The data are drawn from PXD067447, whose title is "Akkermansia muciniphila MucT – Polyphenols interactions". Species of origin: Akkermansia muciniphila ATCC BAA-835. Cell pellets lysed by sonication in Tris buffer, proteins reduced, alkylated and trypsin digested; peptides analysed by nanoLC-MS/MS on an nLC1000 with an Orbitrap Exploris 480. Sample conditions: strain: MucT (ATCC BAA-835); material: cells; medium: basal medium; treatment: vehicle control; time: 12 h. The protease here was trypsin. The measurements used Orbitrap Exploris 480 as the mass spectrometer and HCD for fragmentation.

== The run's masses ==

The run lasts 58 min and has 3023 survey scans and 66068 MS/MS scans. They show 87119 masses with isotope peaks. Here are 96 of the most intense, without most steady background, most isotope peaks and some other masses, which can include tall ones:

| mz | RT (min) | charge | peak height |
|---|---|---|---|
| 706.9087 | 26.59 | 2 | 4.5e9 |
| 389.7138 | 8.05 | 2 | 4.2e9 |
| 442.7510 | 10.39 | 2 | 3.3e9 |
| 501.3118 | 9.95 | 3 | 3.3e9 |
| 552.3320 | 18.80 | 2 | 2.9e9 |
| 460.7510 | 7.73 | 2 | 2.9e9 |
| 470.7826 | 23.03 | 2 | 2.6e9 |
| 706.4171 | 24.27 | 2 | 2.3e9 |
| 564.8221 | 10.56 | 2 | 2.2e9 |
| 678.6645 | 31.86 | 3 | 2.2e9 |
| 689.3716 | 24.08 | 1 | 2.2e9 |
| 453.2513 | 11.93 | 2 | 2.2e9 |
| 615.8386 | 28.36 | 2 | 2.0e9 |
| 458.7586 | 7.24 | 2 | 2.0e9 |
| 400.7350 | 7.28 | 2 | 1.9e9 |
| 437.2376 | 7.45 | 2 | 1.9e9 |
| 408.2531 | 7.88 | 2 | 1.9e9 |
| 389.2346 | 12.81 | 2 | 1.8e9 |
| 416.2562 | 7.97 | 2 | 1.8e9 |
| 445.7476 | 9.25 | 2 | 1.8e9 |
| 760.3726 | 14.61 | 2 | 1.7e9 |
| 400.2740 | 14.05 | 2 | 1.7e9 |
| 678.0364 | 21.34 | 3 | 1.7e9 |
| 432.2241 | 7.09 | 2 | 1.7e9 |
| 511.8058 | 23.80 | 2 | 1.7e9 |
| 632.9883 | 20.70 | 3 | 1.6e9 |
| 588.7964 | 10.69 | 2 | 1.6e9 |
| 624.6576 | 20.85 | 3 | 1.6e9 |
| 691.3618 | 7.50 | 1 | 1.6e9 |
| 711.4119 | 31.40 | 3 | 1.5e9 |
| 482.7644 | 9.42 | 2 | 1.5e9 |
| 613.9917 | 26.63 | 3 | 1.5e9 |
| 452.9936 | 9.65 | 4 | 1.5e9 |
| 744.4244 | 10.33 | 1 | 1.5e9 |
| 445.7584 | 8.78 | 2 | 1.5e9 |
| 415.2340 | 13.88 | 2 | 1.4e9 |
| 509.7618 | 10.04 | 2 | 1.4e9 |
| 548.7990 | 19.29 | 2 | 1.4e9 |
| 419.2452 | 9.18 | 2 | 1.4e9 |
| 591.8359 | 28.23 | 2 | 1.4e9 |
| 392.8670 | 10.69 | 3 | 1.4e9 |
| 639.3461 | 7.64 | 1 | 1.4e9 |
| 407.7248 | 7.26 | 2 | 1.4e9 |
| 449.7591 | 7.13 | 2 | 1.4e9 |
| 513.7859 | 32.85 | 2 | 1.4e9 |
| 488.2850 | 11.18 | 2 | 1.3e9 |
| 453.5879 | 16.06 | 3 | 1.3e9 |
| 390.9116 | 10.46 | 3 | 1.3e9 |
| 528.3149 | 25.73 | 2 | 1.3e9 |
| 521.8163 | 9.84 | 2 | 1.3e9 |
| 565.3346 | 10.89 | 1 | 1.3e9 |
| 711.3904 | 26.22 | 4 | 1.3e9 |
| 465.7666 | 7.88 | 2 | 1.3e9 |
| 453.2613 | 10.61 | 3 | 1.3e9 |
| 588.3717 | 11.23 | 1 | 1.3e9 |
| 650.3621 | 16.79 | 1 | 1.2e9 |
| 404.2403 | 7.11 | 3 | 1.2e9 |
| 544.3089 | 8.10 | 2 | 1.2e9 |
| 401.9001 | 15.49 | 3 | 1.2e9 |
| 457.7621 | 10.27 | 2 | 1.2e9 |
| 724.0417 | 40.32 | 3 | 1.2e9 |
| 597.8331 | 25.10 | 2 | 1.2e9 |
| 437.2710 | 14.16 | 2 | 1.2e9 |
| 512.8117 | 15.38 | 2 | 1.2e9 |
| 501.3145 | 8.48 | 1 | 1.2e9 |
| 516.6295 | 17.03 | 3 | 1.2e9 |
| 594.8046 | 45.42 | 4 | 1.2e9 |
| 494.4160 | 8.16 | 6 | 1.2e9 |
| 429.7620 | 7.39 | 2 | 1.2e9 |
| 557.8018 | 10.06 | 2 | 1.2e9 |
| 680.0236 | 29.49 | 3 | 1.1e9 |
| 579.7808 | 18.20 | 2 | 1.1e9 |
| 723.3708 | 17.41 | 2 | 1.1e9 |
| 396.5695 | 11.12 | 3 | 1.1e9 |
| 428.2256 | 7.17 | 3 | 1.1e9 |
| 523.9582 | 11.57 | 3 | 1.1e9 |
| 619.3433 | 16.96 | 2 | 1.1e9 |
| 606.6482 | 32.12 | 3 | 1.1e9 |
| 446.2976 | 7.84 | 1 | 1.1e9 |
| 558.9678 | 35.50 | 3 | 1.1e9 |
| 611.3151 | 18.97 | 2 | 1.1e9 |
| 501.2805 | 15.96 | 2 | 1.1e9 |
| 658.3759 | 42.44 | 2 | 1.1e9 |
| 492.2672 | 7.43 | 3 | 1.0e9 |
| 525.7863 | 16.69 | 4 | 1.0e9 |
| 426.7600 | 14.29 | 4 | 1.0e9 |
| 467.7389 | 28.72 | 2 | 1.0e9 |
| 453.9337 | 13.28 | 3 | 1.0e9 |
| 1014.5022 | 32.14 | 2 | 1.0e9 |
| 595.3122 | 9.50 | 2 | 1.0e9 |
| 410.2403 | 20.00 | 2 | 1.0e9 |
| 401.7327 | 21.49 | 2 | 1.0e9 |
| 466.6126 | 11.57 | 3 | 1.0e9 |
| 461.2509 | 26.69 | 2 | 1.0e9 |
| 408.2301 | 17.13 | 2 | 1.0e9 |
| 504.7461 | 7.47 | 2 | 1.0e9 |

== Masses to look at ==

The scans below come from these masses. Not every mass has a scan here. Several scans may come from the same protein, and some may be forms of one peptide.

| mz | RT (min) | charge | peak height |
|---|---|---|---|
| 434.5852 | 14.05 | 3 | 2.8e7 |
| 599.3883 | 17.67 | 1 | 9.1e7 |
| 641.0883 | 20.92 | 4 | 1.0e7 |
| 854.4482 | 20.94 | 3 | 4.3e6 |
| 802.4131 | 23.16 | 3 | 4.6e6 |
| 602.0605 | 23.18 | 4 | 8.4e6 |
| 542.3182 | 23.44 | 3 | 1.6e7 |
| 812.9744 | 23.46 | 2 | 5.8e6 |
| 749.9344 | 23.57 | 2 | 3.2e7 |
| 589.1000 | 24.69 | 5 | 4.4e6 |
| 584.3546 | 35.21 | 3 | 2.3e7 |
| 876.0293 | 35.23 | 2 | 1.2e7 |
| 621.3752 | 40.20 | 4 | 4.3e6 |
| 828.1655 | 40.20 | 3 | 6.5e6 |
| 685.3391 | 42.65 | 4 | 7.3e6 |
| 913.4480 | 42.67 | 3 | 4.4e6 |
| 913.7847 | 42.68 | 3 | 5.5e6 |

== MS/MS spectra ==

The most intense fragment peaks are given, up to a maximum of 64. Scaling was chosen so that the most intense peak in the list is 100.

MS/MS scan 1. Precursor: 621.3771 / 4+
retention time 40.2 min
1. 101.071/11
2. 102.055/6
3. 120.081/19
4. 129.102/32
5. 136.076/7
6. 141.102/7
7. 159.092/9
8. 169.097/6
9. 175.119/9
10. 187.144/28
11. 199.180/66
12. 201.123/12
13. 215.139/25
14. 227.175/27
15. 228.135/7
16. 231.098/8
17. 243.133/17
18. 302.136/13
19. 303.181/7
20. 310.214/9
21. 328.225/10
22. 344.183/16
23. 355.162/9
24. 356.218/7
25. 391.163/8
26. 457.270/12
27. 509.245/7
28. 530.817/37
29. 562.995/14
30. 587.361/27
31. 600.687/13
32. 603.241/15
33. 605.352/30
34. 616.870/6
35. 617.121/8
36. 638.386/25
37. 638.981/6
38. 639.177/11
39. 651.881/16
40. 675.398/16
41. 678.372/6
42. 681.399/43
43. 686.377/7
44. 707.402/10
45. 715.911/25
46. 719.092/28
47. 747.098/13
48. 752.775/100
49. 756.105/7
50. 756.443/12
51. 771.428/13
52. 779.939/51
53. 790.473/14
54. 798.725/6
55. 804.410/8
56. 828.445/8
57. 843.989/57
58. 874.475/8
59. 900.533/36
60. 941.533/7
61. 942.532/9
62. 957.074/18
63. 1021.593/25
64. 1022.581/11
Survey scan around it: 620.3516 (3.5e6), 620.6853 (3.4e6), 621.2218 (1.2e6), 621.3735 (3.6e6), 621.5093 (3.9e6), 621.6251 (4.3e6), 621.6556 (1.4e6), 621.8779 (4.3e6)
Matched peaks: 175.12 is y1 +R | 530.82 is y9^2+ | 587.36 is y10^2+ +L | 651.88 is y11^2+ +E | 715.91 is y12^2+ +Q | 779.94 is y13^2+ +Q | 843.99 is y14^2+ +K | 563.00 is y14^3+ | 900.53 is y15^2+ +L | 600.69 is y15^3+ | 957.07 is y16^2+ +L | 638.39 is y16^3+ | 1021.59 is y17^2+ +E | 681.40 is y17^3+ | 719.09 is y18^3+ +L | 752.78 is y19^3+ +T | 790.47 is y20^3+ +L | 227.18 is b2 +LL | 328.23 is b3 +T | 707.40 is y12-NH3^2+ | 771.43 is y13-NH3^2+ | 310.21 is b3-H2O | 199.18 is a2 | 616.87 is parent-H2O^4+ | 617.12 is parent-NH3^4+ | 187.14 is int(LT-CO) | 215.14 is int(LT) | 243.13 is int(LE) | 344.18 is int(TLE) | 356.22 is int(LEL) | 457.27 is int(LTLE) | 101.07 is Q immonium | 102.06 is E immonium | 120.08 is F immonium
Peptide call: LLTLELLKQQELPGRTLIFTR, probability 0.99
Source protein: DEAD-box ATP-dependent RNA helicase RhpA (Amuc_0015, B2UL73)

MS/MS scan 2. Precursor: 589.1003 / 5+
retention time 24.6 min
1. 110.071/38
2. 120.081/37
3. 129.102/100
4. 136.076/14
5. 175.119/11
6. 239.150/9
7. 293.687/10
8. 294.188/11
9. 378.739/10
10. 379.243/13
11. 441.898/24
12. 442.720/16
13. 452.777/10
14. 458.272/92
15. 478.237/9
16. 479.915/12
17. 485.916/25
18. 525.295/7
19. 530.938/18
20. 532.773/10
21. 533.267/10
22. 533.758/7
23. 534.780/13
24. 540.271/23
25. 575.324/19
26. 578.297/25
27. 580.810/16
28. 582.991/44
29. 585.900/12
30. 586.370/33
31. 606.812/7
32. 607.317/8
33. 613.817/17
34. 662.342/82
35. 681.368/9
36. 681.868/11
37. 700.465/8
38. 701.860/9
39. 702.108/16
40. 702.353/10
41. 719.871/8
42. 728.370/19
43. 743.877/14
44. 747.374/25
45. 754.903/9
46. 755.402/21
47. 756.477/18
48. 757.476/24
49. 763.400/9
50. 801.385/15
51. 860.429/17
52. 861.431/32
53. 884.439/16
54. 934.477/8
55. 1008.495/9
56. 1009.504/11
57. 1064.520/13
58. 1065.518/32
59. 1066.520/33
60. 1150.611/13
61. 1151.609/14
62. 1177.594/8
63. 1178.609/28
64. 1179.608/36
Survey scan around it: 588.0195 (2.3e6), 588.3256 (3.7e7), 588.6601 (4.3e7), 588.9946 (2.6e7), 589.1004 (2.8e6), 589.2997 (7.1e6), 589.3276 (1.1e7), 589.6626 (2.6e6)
Matched peaks: 175.12 is y1 +R | 575.32 is y5 | 747.37 is y7 +GD | 884.44 is y8 +H | 442.72 is y8^2+ | 613.82 is y12^2+ | 662.34 is y13^2+ +P | 441.90 is y13^3+ | 743.88 is y14^2+ +Y | 801.39 is y15^2+ +D | 478.24 is b9^2+ | 534.78 is b10^2+ +L | 578.30 is b11^2+ +S | 606.81 is b12^2+ +G | 728.37 is b14^2+ +KD | 485.92 is b14^3+ | 540.27 is b15^3+ +Y | 861.43 is b25^3+ | 110.07 is H immonium | 120.08 is F immonium | 136.08 is Y immonium | 607.32 is b12^2+ 13C
Peptide call: HGADRLASFLSGKDYPASAIHGDKSQGR, probability 0.90
Source protein: DEAD-box ATP-dependent RNA helicase RhpA (Amuc_0015, B2UL73)
Another precursor seems to contribute: VRFPESSGFGIKPVSR [z=3] - 458.27 is y4 | 586.37 is y5 | 756.48 is y7 | 860.43 is b8 | 1064.52 is b10 | 1177.59 is b11

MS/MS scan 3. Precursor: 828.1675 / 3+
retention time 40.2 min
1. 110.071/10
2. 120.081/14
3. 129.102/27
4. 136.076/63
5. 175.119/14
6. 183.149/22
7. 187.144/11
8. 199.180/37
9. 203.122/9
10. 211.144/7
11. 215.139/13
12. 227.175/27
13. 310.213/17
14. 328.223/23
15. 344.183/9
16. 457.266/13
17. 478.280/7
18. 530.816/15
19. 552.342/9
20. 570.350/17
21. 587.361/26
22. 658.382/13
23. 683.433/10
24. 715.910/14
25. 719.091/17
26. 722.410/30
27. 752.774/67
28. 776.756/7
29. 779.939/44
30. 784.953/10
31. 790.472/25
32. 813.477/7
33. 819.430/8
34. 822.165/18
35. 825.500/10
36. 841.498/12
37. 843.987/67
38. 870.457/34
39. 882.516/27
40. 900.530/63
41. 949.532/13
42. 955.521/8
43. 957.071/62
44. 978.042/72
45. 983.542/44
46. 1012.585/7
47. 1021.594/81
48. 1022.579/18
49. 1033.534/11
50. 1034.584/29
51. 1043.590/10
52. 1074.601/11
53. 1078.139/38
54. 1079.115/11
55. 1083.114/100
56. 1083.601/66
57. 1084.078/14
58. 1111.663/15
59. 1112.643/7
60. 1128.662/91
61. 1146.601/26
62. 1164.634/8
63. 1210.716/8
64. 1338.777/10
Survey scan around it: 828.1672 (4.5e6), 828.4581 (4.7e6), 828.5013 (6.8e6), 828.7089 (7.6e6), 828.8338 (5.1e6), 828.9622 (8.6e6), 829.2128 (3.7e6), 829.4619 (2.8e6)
The same neutral mass as scan 1, at another charge and at about the same time. The peaks in common include scan 1's y13^2+, y14^2+, y15^2+, y16^2+, y17^2+, y18^3+, y19^3+ and y20^3+.
Matched peaks: 175.12 is y1 +R | 530.82 is y9^2+ | 587.36 is y10^2+ +L | 715.91 is y12^2+ +QE | 779.94 is y13^2+ +Q | 843.99 is y14^2+ +K | 900.53 is y15^2+ +L | 957.07 is y16^2+ +L | 1021.59 is y17^2+ +E | 1078.14 is y18^2+ +L | 719.09 is y18^3+ | 1128.66 is y19^2+ +T | 752.77 is y19^3+ | 790.47 is y20^3+ +L | 227.18 is b2 +LL | 328.22 is b3 +T | 570.35 is b5 +LE | 683.43 is b6 +L | 1012.59 is y17-H2O^2+ | 310.21 is b3-H2O | 552.34 is b5-H2O | 199.18 is a2 | 822.17 is parent-H2O^3+ | 183.15 is int(LP-CO) | 211.14 is int(LP) | 344.18 is int(TLE) | 457.27 is int(LTLE) | 120.08 is F immonium
Peptide call: LLTLELLKQQELPGRTLIFTR, probability 0.99
Source protein: DEAD-box ATP-dependent RNA helicase RhpA (Amuc_0015, B2UL73)
Another precursor seems to contribute: ITSKDIPDIYPIGSEIMVQVTKGPIGTKGPR [z=4] - 215.14 is b2 | 658.38 is b6 | 825.50 is y8 | 870.46 is b8 | 882.52 is y9 | 983.54 is b9 | 1111.66 is y11 | 1146.60 is b10 | 1338.78 is y13

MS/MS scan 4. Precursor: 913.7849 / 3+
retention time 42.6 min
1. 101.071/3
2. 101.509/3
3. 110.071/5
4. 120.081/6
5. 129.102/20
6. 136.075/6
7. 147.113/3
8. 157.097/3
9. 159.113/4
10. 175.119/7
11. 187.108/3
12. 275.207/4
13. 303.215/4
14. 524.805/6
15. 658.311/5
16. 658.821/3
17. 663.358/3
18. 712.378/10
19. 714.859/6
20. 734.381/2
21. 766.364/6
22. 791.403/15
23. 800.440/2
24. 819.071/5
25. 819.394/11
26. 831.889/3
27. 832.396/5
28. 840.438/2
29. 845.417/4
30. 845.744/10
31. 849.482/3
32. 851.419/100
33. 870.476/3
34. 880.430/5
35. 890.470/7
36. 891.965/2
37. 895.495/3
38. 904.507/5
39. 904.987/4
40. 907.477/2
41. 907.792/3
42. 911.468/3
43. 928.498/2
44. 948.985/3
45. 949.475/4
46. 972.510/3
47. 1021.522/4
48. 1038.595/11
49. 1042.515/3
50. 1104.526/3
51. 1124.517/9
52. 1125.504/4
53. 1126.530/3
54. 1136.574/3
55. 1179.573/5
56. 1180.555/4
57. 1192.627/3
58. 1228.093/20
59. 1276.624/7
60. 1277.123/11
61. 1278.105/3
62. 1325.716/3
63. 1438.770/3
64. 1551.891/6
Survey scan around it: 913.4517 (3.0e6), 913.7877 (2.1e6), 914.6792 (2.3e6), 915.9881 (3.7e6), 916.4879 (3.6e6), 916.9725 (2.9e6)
Matched peaks: 175.12 is y1 +R | 303.22 is y2 +K | 734.38 is y6 | 791.40 is y7 +G | 890.47 is y8 +V | 1021.52 is y9 +M | 1124.52 is y10 +C | 948.99 is y16^2+ | 1179.57 is y21^2+ | 1228.09 is y22^2+ +P | 1276.62 is y23^2+ +P | 851.42 is y23^3+ | 880.43 is y24^3+ +S | 187.11 is b2 +VS | 159.11 is a2 | 101.07 is Q immonium | 120.08 is F immonium | 1277.12 is y23^2+ 13C
Peptide call: VSPPSSTADRVEQFLCMVGSQSEKR selected as M+1, probability 0.90
Source protein: DEAD-box ATP-dependent RNA helicase RhpA (Amuc_0015, B2UL73)

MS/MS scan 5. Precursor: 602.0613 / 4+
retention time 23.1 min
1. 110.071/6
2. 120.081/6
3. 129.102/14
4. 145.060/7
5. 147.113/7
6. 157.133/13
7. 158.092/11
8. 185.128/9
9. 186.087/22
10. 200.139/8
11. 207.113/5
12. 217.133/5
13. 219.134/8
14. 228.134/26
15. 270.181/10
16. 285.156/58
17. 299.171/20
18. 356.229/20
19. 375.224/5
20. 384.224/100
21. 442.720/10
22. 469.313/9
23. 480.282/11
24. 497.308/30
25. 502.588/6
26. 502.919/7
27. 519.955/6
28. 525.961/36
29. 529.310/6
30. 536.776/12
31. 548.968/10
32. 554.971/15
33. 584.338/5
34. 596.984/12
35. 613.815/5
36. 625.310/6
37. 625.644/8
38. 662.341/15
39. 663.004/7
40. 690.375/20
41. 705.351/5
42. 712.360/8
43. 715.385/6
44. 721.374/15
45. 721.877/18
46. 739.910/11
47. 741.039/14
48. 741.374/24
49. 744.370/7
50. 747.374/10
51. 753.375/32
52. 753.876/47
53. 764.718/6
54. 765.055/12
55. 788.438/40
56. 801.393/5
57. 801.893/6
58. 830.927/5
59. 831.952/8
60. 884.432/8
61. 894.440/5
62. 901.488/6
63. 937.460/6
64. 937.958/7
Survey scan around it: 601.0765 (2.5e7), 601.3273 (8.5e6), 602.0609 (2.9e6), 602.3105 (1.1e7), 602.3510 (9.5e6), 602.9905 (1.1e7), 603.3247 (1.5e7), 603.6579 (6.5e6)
Against scan 2, the neutral mass is about 536.25 Da lighter. The peaks in common include scan 2's y7, y8, y8^2+, y12^2+, y13^2+ and y15^2+.
Matched peaks: 747.37 is y7 | 884.43 is y8 +H | 442.72 is y8^2+ | 613.82 is y12^2+ | 662.34 is y13^2+ +P | 801.39 is y15^2+ +DY | 937.46 is y18^2+ +SGK | 625.31 is y18^3+ | 663.00 is y19^3+ +L | 741.04 is y21^3+ +SF | 764.72 is y22^3+ +A | 185.13 is b2 +LA | 744.37 is b22^3+ | 158.09 is y1-NH3 | 157.13 is a2 | 110.07 is H immonium | 120.08 is F immonium | 625.64 is y18^3+ 13C | 741.37 is y21^3+ 13C | 765.06 is y22^3+ 13C | 801.89 is y15^2+ 13C | 937.96 is y18^2+ 13C
Peptide call: LASFLSGKDYPASAIHGDKSQGR, probability 0.90
Source protein: DEAD-box ATP-dependent RNA helicase RhpA (Amuc_0015, B2UL73)

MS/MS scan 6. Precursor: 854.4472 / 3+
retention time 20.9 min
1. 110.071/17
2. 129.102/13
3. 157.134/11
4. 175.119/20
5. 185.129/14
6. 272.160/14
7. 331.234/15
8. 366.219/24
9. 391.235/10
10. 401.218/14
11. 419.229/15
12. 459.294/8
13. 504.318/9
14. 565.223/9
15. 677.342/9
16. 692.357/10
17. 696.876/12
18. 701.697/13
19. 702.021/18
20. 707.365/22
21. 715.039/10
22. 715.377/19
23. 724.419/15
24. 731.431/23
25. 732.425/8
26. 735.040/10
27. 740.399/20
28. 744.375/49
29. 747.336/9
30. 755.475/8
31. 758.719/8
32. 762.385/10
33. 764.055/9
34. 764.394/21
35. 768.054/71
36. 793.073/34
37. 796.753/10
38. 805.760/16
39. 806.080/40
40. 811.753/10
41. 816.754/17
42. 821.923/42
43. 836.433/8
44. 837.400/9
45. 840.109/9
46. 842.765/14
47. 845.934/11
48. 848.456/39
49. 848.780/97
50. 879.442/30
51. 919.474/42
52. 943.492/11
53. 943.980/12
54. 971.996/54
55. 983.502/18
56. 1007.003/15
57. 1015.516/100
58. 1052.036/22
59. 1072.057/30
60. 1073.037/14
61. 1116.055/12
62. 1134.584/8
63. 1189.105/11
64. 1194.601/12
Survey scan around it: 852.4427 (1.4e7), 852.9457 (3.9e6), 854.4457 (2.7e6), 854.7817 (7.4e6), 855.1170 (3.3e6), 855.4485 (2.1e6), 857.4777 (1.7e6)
Relative to scan 5, the neutral mass is about 156.10 Da heavier. Recurring here: scan 5's b2. Shifted by that mass, divided by the ion's charge: that scan's y13^2+ to 740.40 (y14^2+ here), y15^2+ to 879.44 (y16^2+ here), y18^2+ to 1015.52 (y19^2+ here), y21^3+ to 793.07 (y22^3+ here), y22^3+ to 816.75 (y23^3+ here).
Matched peaks: 175.12 is y1 +R | 731.43 is y6 | 366.22 is y6^2+ | 740.40 is y14^2+ | 821.92 is y15^2+ +Y | 879.44 is y16^2+ +D | 943.49 is y17^2+ +K | 972.00 is y18^2+ +G | 1015.52 is y19^2+ +S | 1072.06 is y20^2+ +L | 1189.11 is y22^2+ +SF | 793.07 is y22^3+ | 816.75 is y23^3+ +A | 185.13 is b2 +LA | 272.16 is b3 +S | 419.23 is b4 +F | 919.47 is b9 | 1116.06 is b22^2+ | 1007.00 is y19-NH3^2+ | 401.22 is b4-H2O | 157.13 is a2 | 391.24 is a4 | 848.46 is parent-H2O^3+ | 848.78 is parent-NH3^3+ | 110.07 is H immonium
Peptide call: LASFLSGKDYPASAIHGDKSQGRR, probability 0.99
Source protein: DEAD-box ATP-dependent RNA helicase RhpA (Amuc_0015, B2UL73)

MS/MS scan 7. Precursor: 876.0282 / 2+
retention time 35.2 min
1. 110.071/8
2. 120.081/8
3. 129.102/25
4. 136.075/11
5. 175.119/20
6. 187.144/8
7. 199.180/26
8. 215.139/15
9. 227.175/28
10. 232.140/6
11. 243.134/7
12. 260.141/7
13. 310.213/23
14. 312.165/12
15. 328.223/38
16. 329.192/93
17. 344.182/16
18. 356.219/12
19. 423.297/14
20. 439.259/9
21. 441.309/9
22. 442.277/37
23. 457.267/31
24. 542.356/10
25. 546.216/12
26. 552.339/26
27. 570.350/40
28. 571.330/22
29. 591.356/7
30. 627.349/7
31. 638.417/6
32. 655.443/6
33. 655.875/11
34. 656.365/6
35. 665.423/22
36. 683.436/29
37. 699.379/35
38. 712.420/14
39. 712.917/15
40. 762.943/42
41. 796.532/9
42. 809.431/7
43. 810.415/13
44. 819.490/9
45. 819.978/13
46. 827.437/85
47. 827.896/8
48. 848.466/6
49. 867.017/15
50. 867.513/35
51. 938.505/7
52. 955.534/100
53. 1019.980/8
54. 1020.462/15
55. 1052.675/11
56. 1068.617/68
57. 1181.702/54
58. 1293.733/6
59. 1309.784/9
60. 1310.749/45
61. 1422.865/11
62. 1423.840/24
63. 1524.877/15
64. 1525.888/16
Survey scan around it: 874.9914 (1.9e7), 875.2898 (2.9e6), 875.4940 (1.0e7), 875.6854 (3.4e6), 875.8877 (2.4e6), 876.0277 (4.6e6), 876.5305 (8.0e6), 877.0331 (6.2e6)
Compared with scan 1, the neutral mass is about 731.44 Da lighter. Recurring here: that scan's b2, b3 and y1. Moved by the same mass, divided by the ion's charge: scan 1's y16^2+ to 591.36 (y10^2+ here), y17^2+ to 655.88 (y11^2+ here).
Matched peaks: 175.12 is y1 +R | 232.14 is y2 +G | 329.19 is y3 +P | 442.28 is y4 +L | 699.38 is y6 +QE | 827.44 is y7 +Q | 955.53 is y8 +K | 1068.62 is y9 +L | 1181.70 is y10 +L | 591.36 is y10^2+ | 1310.75 is y11 +E | 655.88 is y11^2+ | 1423.84 is y12 +L | 712.42 is y12^2+ | 1524.88 is y13 +T | 762.94 is y13^2+ | 819.49 is y14^2+ +L | 227.18 is b2 +LL | 328.22 is b3 +T | 441.31 is b4 +L | 570.35 is b5 +E | 683.44 is b6 +L | 1052.68 is b9 +LKQ | 1309.78 is b11 +QE | 1422.87 is b12 +L | 312.17 is y3-NH3 | 809.43 is y7-H2O | 810.42 is y7-NH3 | 938.51 is y8-NH3 | 1293.73 is y11-NH3 | 310.21 is b3-H2O | 423.30 is b4-H2O | 552.34 is b5-H2O | 665.42 is b6-H2O | 199.18 is a2 | 542.36 is a5 | 655.44 is a6 | 867.02 is parent-H2O^2+ | 867.51 is parent-NH3^2+ | 187.14 is int(LT-CO) | 215.14 is int(LT) | 243.13 is int(LE) | 344.18 is int(TLE) | 356.22 is int(LEL) | 457.27 is int(LTLE) | 712.92 is y12^2+ 13C | 1525.89 is y13 13C
Peptide call: LLTLELLKQQELPGR, probability 0.99
Source protein: DEAD-box ATP-dependent RNA helicase RhpA (Amuc_0015, B2UL73)

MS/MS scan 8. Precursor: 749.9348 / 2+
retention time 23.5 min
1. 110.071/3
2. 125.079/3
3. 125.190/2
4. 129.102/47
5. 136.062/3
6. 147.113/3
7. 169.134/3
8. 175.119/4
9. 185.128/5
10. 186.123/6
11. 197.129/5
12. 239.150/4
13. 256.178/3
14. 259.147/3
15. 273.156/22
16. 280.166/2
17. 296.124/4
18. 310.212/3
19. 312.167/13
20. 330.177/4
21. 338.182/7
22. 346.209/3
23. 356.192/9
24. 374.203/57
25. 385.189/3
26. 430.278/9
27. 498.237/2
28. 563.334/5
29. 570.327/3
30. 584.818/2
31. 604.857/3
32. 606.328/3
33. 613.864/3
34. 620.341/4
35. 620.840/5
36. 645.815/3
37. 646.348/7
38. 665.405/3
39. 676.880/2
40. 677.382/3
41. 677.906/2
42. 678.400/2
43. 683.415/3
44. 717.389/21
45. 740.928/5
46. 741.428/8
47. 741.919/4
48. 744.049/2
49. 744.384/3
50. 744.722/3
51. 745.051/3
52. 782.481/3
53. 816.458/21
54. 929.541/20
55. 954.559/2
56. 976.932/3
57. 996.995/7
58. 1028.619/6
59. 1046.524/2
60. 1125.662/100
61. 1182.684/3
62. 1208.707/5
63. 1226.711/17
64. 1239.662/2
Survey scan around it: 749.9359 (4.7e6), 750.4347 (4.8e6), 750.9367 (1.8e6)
Matched peaks: 175.12 is y1 +R | 430.28 is y4 +IAA | 646.35 is y6 +TD | 717.39 is y7 +A | 816.46 is y8 +V | 929.54 is y9 +L | 1028.62 is y10 +V | 1125.66 is y11 +P | 563.33 is y11^2+ | 1226.71 is y12 +T | 613.86 is y12^2+ | 677.91 is y13^2+ +K | 273.16 is b3 +SGK | 374.20 is b4 +T | 570.33 is b6 +PV | 683.42 is b7 +L | 782.48 is b8 +V | 954.56 is b10 +AT | 1182.68 is b12 +DI | 1208.71 is y12-H2O | 604.86 is y12-H2O^2+ | 356.19 is b4-H2O | 665.41 is b7-H2O | 346.21 is a4 | 740.93 is parent-H2O^2+ | 169.13 is int(PV-CO) | 185.13 is int(IA) | 186.12 is int(GK) | 197.13 is int(PV) | 310.21 is int(PVL) | 741.43 is parent-H2O^2+ 13C
Peptide call: SGKTPVLVATDIAAR, probability 0.99
Source protein: DEAD-box ATP-dependent RNA helicase RhpA (Amuc_0015, B2UL73)

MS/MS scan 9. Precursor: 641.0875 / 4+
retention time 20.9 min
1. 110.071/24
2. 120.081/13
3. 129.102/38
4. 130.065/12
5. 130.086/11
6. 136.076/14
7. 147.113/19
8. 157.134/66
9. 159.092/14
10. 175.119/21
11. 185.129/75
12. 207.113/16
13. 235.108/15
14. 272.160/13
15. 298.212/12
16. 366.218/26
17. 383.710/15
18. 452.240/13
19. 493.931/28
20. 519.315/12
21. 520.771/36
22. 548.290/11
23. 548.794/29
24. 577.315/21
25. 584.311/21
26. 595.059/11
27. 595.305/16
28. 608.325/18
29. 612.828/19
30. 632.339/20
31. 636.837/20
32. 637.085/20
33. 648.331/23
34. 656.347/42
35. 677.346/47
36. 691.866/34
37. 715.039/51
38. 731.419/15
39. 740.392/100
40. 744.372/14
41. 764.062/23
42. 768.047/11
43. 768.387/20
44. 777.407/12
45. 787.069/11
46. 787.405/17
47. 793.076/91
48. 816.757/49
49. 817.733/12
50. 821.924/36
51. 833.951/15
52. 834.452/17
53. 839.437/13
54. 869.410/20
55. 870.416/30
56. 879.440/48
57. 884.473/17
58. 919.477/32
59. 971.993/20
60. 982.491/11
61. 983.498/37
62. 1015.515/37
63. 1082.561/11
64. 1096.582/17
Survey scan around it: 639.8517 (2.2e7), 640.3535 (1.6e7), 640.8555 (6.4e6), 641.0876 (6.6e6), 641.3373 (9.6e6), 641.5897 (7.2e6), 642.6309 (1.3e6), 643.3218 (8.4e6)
The same neutral mass as scan 6, at another charge and at about the same time. Recurring here: that scan's y6^2+, y14^2+, y15^2+, y16^2+, y18^2+, y19^2+, y22^3+ and y23^3+.
Matched peaks: 175.12 is y1 +R | 130.09 is y3^3+ +GR | 731.42 is y6 +KSQ | 366.22 is y6^2+ | 452.24 is y8^2+ +GD | 520.77 is y9^2+ +H | 577.32 is y10^2+ +I | 612.83 is y11^2+ +A | 656.35 is y12^2+ +S | 691.87 is y13^2+ +A | 740.39 is y14^2+ +P | 493.93 is y14^3+ | 821.92 is y15^2+ +Y | 548.29 is y15^3+ | 879.44 is y16^2+ +D | 971.99 is y18^2+ +GK | 648.33 is y18^3+ | 1015.52 is y19^2+ +S | 677.35 is y19^3+ | 715.04 is y20^3+ +L | 764.06 is y21^3+ +F | 793.08 is y22^3+ +S | 595.06 is y22^4+ | 816.76 is y23^3+ +A | 185.13 is b2 +LA | 272.16 is b3 +S | 919.48 is b9 | 1082.56 is b10 +Y | 744.37 is b22^3+ | 157.13 is a2 | 636.84 is parent-NH3^4+ | 207.11 is int(SF-CO) | 235.11 is int(SF) | 110.07 is H immonium | 120.08 is F immonium | 136.08 is Y immonium | 595.31 is y22^4+ 13C | 637.09 is parent-NH3^4+ 13C
Peptide call: LASFLSGKDYPASAIHGDKSQGRR, probability 0.99
Source protein: DEAD-box ATP-dependent RNA helicase RhpA (Amuc_0015, B2UL73)

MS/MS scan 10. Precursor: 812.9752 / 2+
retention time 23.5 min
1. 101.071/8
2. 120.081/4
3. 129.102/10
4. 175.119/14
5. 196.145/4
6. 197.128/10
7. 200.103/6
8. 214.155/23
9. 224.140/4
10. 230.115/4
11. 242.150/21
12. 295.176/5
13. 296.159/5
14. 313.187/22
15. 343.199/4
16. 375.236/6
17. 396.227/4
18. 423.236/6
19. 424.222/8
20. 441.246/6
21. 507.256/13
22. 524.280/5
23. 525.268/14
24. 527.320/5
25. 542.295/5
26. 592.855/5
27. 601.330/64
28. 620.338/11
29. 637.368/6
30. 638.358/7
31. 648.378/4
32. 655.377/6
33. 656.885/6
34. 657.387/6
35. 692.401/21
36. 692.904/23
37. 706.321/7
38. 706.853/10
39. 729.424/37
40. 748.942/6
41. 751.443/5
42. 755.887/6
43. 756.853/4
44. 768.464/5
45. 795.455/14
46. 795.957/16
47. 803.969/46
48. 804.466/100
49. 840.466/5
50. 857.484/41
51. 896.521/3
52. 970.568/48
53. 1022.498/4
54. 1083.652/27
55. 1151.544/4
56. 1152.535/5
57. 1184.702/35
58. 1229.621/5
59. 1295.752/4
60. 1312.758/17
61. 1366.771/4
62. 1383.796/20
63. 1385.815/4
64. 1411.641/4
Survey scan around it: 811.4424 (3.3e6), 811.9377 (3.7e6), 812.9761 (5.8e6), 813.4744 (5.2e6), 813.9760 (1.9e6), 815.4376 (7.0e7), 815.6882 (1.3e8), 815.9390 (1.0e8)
Matched peaks: 175.12 is y1 +R | 375.24 is y3 +TV | 601.33 is y5 +PE | 729.42 is y6 +K | 857.48 is y7 +Q | 970.57 is y8 +L | 1083.65 is y9 +L | 1184.70 is y10 +T | 592.86 is y10^2+ | 1312.76 is y11 +Q | 656.89 is y11^2+ | 1383.80 is y12 +A | 692.40 is y12^2+ | 748.94 is y13^2+ +L | 242.15 is b2 +QL | 313.19 is b3 +A | 441.25 is b4 +Q | 542.30 is b5 +T | 655.38 is b6 +L | 768.46 is b7 +L | 896.52 is b8 +Q | 1366.77 is y12-NH3 | 224.14 is b2-H2O | 295.18 is b3-H2O | 296.16 is b3-NH3 | 423.24 is b4-H2O | 424.22 is b4-NH3 | 524.28 is b5-H2O | 525.27 is b5-NH3 | 637.37 is b6-H2O | 101.07 is a1 | 214.16 is a2 | 803.97 is parent-H2O^2+ | 804.47 is parent-NH3^2+ | 200.10 is int(AQ) | 230.12 is int(QT) | 343.20 is int(QTL) | 657.39 is y11^2+ 13C | 692.90 is y12^2+ 13C
Peptide call: QLAQTLLQKPETVR, probability 0.99
Source protein: DEAD-box ATP-dependent RNA helicase RhpA (Amuc_0015, B2UL73)

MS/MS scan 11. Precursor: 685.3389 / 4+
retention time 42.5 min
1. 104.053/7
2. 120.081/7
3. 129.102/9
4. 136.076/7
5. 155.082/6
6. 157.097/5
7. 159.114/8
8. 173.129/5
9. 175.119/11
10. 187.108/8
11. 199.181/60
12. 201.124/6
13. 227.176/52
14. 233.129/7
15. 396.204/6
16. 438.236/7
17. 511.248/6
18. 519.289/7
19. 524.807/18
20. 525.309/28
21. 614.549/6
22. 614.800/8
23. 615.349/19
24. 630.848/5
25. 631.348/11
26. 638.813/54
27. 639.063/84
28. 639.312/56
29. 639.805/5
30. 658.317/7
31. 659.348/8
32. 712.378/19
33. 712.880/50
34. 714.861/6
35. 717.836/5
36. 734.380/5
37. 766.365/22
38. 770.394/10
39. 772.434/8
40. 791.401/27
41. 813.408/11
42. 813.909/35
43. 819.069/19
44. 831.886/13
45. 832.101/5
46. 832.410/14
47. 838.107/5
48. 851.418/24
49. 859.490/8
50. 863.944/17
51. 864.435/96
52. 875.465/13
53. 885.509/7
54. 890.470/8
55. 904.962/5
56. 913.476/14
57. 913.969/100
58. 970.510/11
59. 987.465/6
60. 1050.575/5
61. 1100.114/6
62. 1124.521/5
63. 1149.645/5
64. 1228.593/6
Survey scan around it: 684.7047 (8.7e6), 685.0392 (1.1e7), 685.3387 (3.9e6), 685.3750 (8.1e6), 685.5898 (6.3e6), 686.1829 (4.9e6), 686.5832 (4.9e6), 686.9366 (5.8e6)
Matched peaks: 175.12 is y1 +R | 519.29 is y4 +SEK | 734.38 is y6 +SQ | 791.40 is y7 +G | 396.20 is y7^2+ | 890.47 is y8 +V | 1124.52 is y10 +CM | 819.07 is y22^3+ | 614.55 is y22^4+ | 851.42 is y23^3+ +P | 638.81 is y23^4+ | 187.11 is b2 +VS | 159.11 is a2 | 104.05 is M immonium | 120.08 is F immonium | 614.80 is y22^4+ 13C | 639.06 is y23^4+ 13C | 639.31 is y23^4+ 13C2
Peptide call: VSPPSSTADRVEQFLCMVGSQSEKR, probability 0.90
Source protein: DEAD-box ATP-dependent RNA helicase RhpA (Amuc_0015, B2UL73)

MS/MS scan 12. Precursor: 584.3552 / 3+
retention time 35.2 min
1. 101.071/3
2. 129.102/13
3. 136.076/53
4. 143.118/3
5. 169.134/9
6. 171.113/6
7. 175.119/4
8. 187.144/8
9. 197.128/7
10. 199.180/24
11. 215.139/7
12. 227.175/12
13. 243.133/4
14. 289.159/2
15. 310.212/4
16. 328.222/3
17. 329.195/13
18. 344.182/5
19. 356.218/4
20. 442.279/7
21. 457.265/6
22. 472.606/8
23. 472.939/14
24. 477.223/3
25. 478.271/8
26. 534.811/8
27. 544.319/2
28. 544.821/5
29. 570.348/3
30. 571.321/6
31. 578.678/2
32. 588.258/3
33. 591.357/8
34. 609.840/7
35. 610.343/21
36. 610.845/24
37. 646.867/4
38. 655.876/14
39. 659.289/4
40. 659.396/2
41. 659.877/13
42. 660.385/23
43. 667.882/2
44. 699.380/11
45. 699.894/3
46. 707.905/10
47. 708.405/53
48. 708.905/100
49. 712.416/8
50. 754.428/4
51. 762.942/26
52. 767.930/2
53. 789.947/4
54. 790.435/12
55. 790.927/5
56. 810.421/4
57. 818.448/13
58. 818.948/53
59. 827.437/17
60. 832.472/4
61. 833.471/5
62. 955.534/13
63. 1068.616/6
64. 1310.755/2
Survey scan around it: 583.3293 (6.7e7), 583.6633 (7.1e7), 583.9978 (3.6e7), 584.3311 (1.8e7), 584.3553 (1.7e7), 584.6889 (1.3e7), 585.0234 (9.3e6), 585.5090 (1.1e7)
Same neutral mass as scan 7, in a different charge state and at about the same time. Recurring here: scan 7's y7, y8, y9, y10^2+, y11, y11^2+, y12^2+ and y13^2+.
Matched peaks: 175.12 is y1 +R | 329.20 is y3 +PG | 442.28 is y4 +L | 571.32 is y5 +E | 699.38 is y6 +Q | 827.44 is y7 +Q | 955.53 is y8 +K | 478.27 is y8^2+ | 1068.62 is y9 +L | 534.81 is y9^2+ | 591.36 is y10^2+ +L | 1310.76 is y11 +E | 655.88 is y11^2+ | 712.42 is y12^2+ +L | 762.94 is y13^2+ +T | 227.18 is b2 +LL | 328.22 is b3 +T | 570.35 is b5 +LE | 810.42 is y7-NH3 | 754.43 is y13-NH3^2+ | 310.21 is b3-H2O | 199.18 is a2 | 578.68 is parent-NH3^3+ | 344.18 is int(TLE) | 356.22 is int(LEL) | 457.27 is int(LTLE) | 101.07 is Q immonium
Peptide call: LLTLELLKQQELPGR, probability 0.99
Source protein: DEAD-box ATP-dependent RNA helicase RhpA (Amuc_0015, B2UL73)

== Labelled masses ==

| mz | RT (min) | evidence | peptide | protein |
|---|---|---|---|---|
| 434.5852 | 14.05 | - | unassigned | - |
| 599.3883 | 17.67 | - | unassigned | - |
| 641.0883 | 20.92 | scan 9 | LASFLSGKDYPASAIHGDKSQGRR | DEAD-box ATP-dependent RNA helicase RhpA (B2UL73) |
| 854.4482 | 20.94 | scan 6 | LASFLSGKDYPASAIHGDKSQGRR | DEAD-box ATP-dependent RNA helicase RhpA (B2UL73) |
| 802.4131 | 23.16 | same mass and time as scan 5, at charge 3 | LASFLSGKDYPASAIHGDKSQGR | DEAD-box ATP-dependent RNA helicase RhpA (B2UL73) |
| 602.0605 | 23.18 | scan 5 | LASFLSGKDYPASAIHGDKSQGR | DEAD-box ATP-dependent RNA helicase RhpA (B2UL73) |
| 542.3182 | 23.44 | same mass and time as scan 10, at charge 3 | QLAQTLLQKPETVR | DEAD-box ATP-dependent RNA helicase RhpA (B2UL73) |
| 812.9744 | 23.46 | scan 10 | QLAQTLLQKPETVR | DEAD-box ATP-dependent RNA helicase RhpA (B2UL73) |
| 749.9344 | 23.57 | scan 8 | SGKTPVLVATDIAAR | DEAD-box ATP-dependent RNA helicase RhpA (B2UL73) |
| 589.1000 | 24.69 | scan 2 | HGADRLASFLSGKDYPASAIHGDKSQGR | DEAD-box ATP-dependent RNA helicase RhpA (B2UL73) |
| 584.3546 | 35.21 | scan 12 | LLTLELLKQQELPGR | DEAD-box ATP-dependent RNA helicase RhpA (B2UL73) |
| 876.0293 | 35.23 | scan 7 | LLTLELLKQQELPGR | DEAD-box ATP-dependent RNA helicase RhpA (B2UL73) |
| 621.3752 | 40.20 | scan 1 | LLTLELLKQQELPGRTLIFTR | DEAD-box ATP-dependent RNA helicase RhpA (B2UL73) |
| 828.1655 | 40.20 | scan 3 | LLTLELLKQQELPGRTLIFTR | DEAD-box ATP-dependent RNA helicase RhpA (B2UL73) |
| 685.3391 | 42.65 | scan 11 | VSPPSSTADRVEQFLCMVGSQSEKR | DEAD-box ATP-dependent RNA helicase RhpA (B2UL73) |
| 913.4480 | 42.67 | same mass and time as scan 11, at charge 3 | VSPPSSTADRVEQFLCMVGSQSEKR | DEAD-box ATP-dependent RNA helicase RhpA (B2UL73) |
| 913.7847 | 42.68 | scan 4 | VSPPSSTADRVEQFLCMVGSQSEKR selected as M+1 | DEAD-box ATP-dependent RNA helicase RhpA (B2UL73) |

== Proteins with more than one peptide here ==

- Scans 1, 2, 3, 4, 5, 6, 7, 8, 9, 10, 11 and 12: 8 peptides of DEAD-box ATP-dependent RNA helicase RhpA (Amuc_0015, B2UL73). These scans cover residues 198-257, 260-288 and 297-311 of its 423 residues.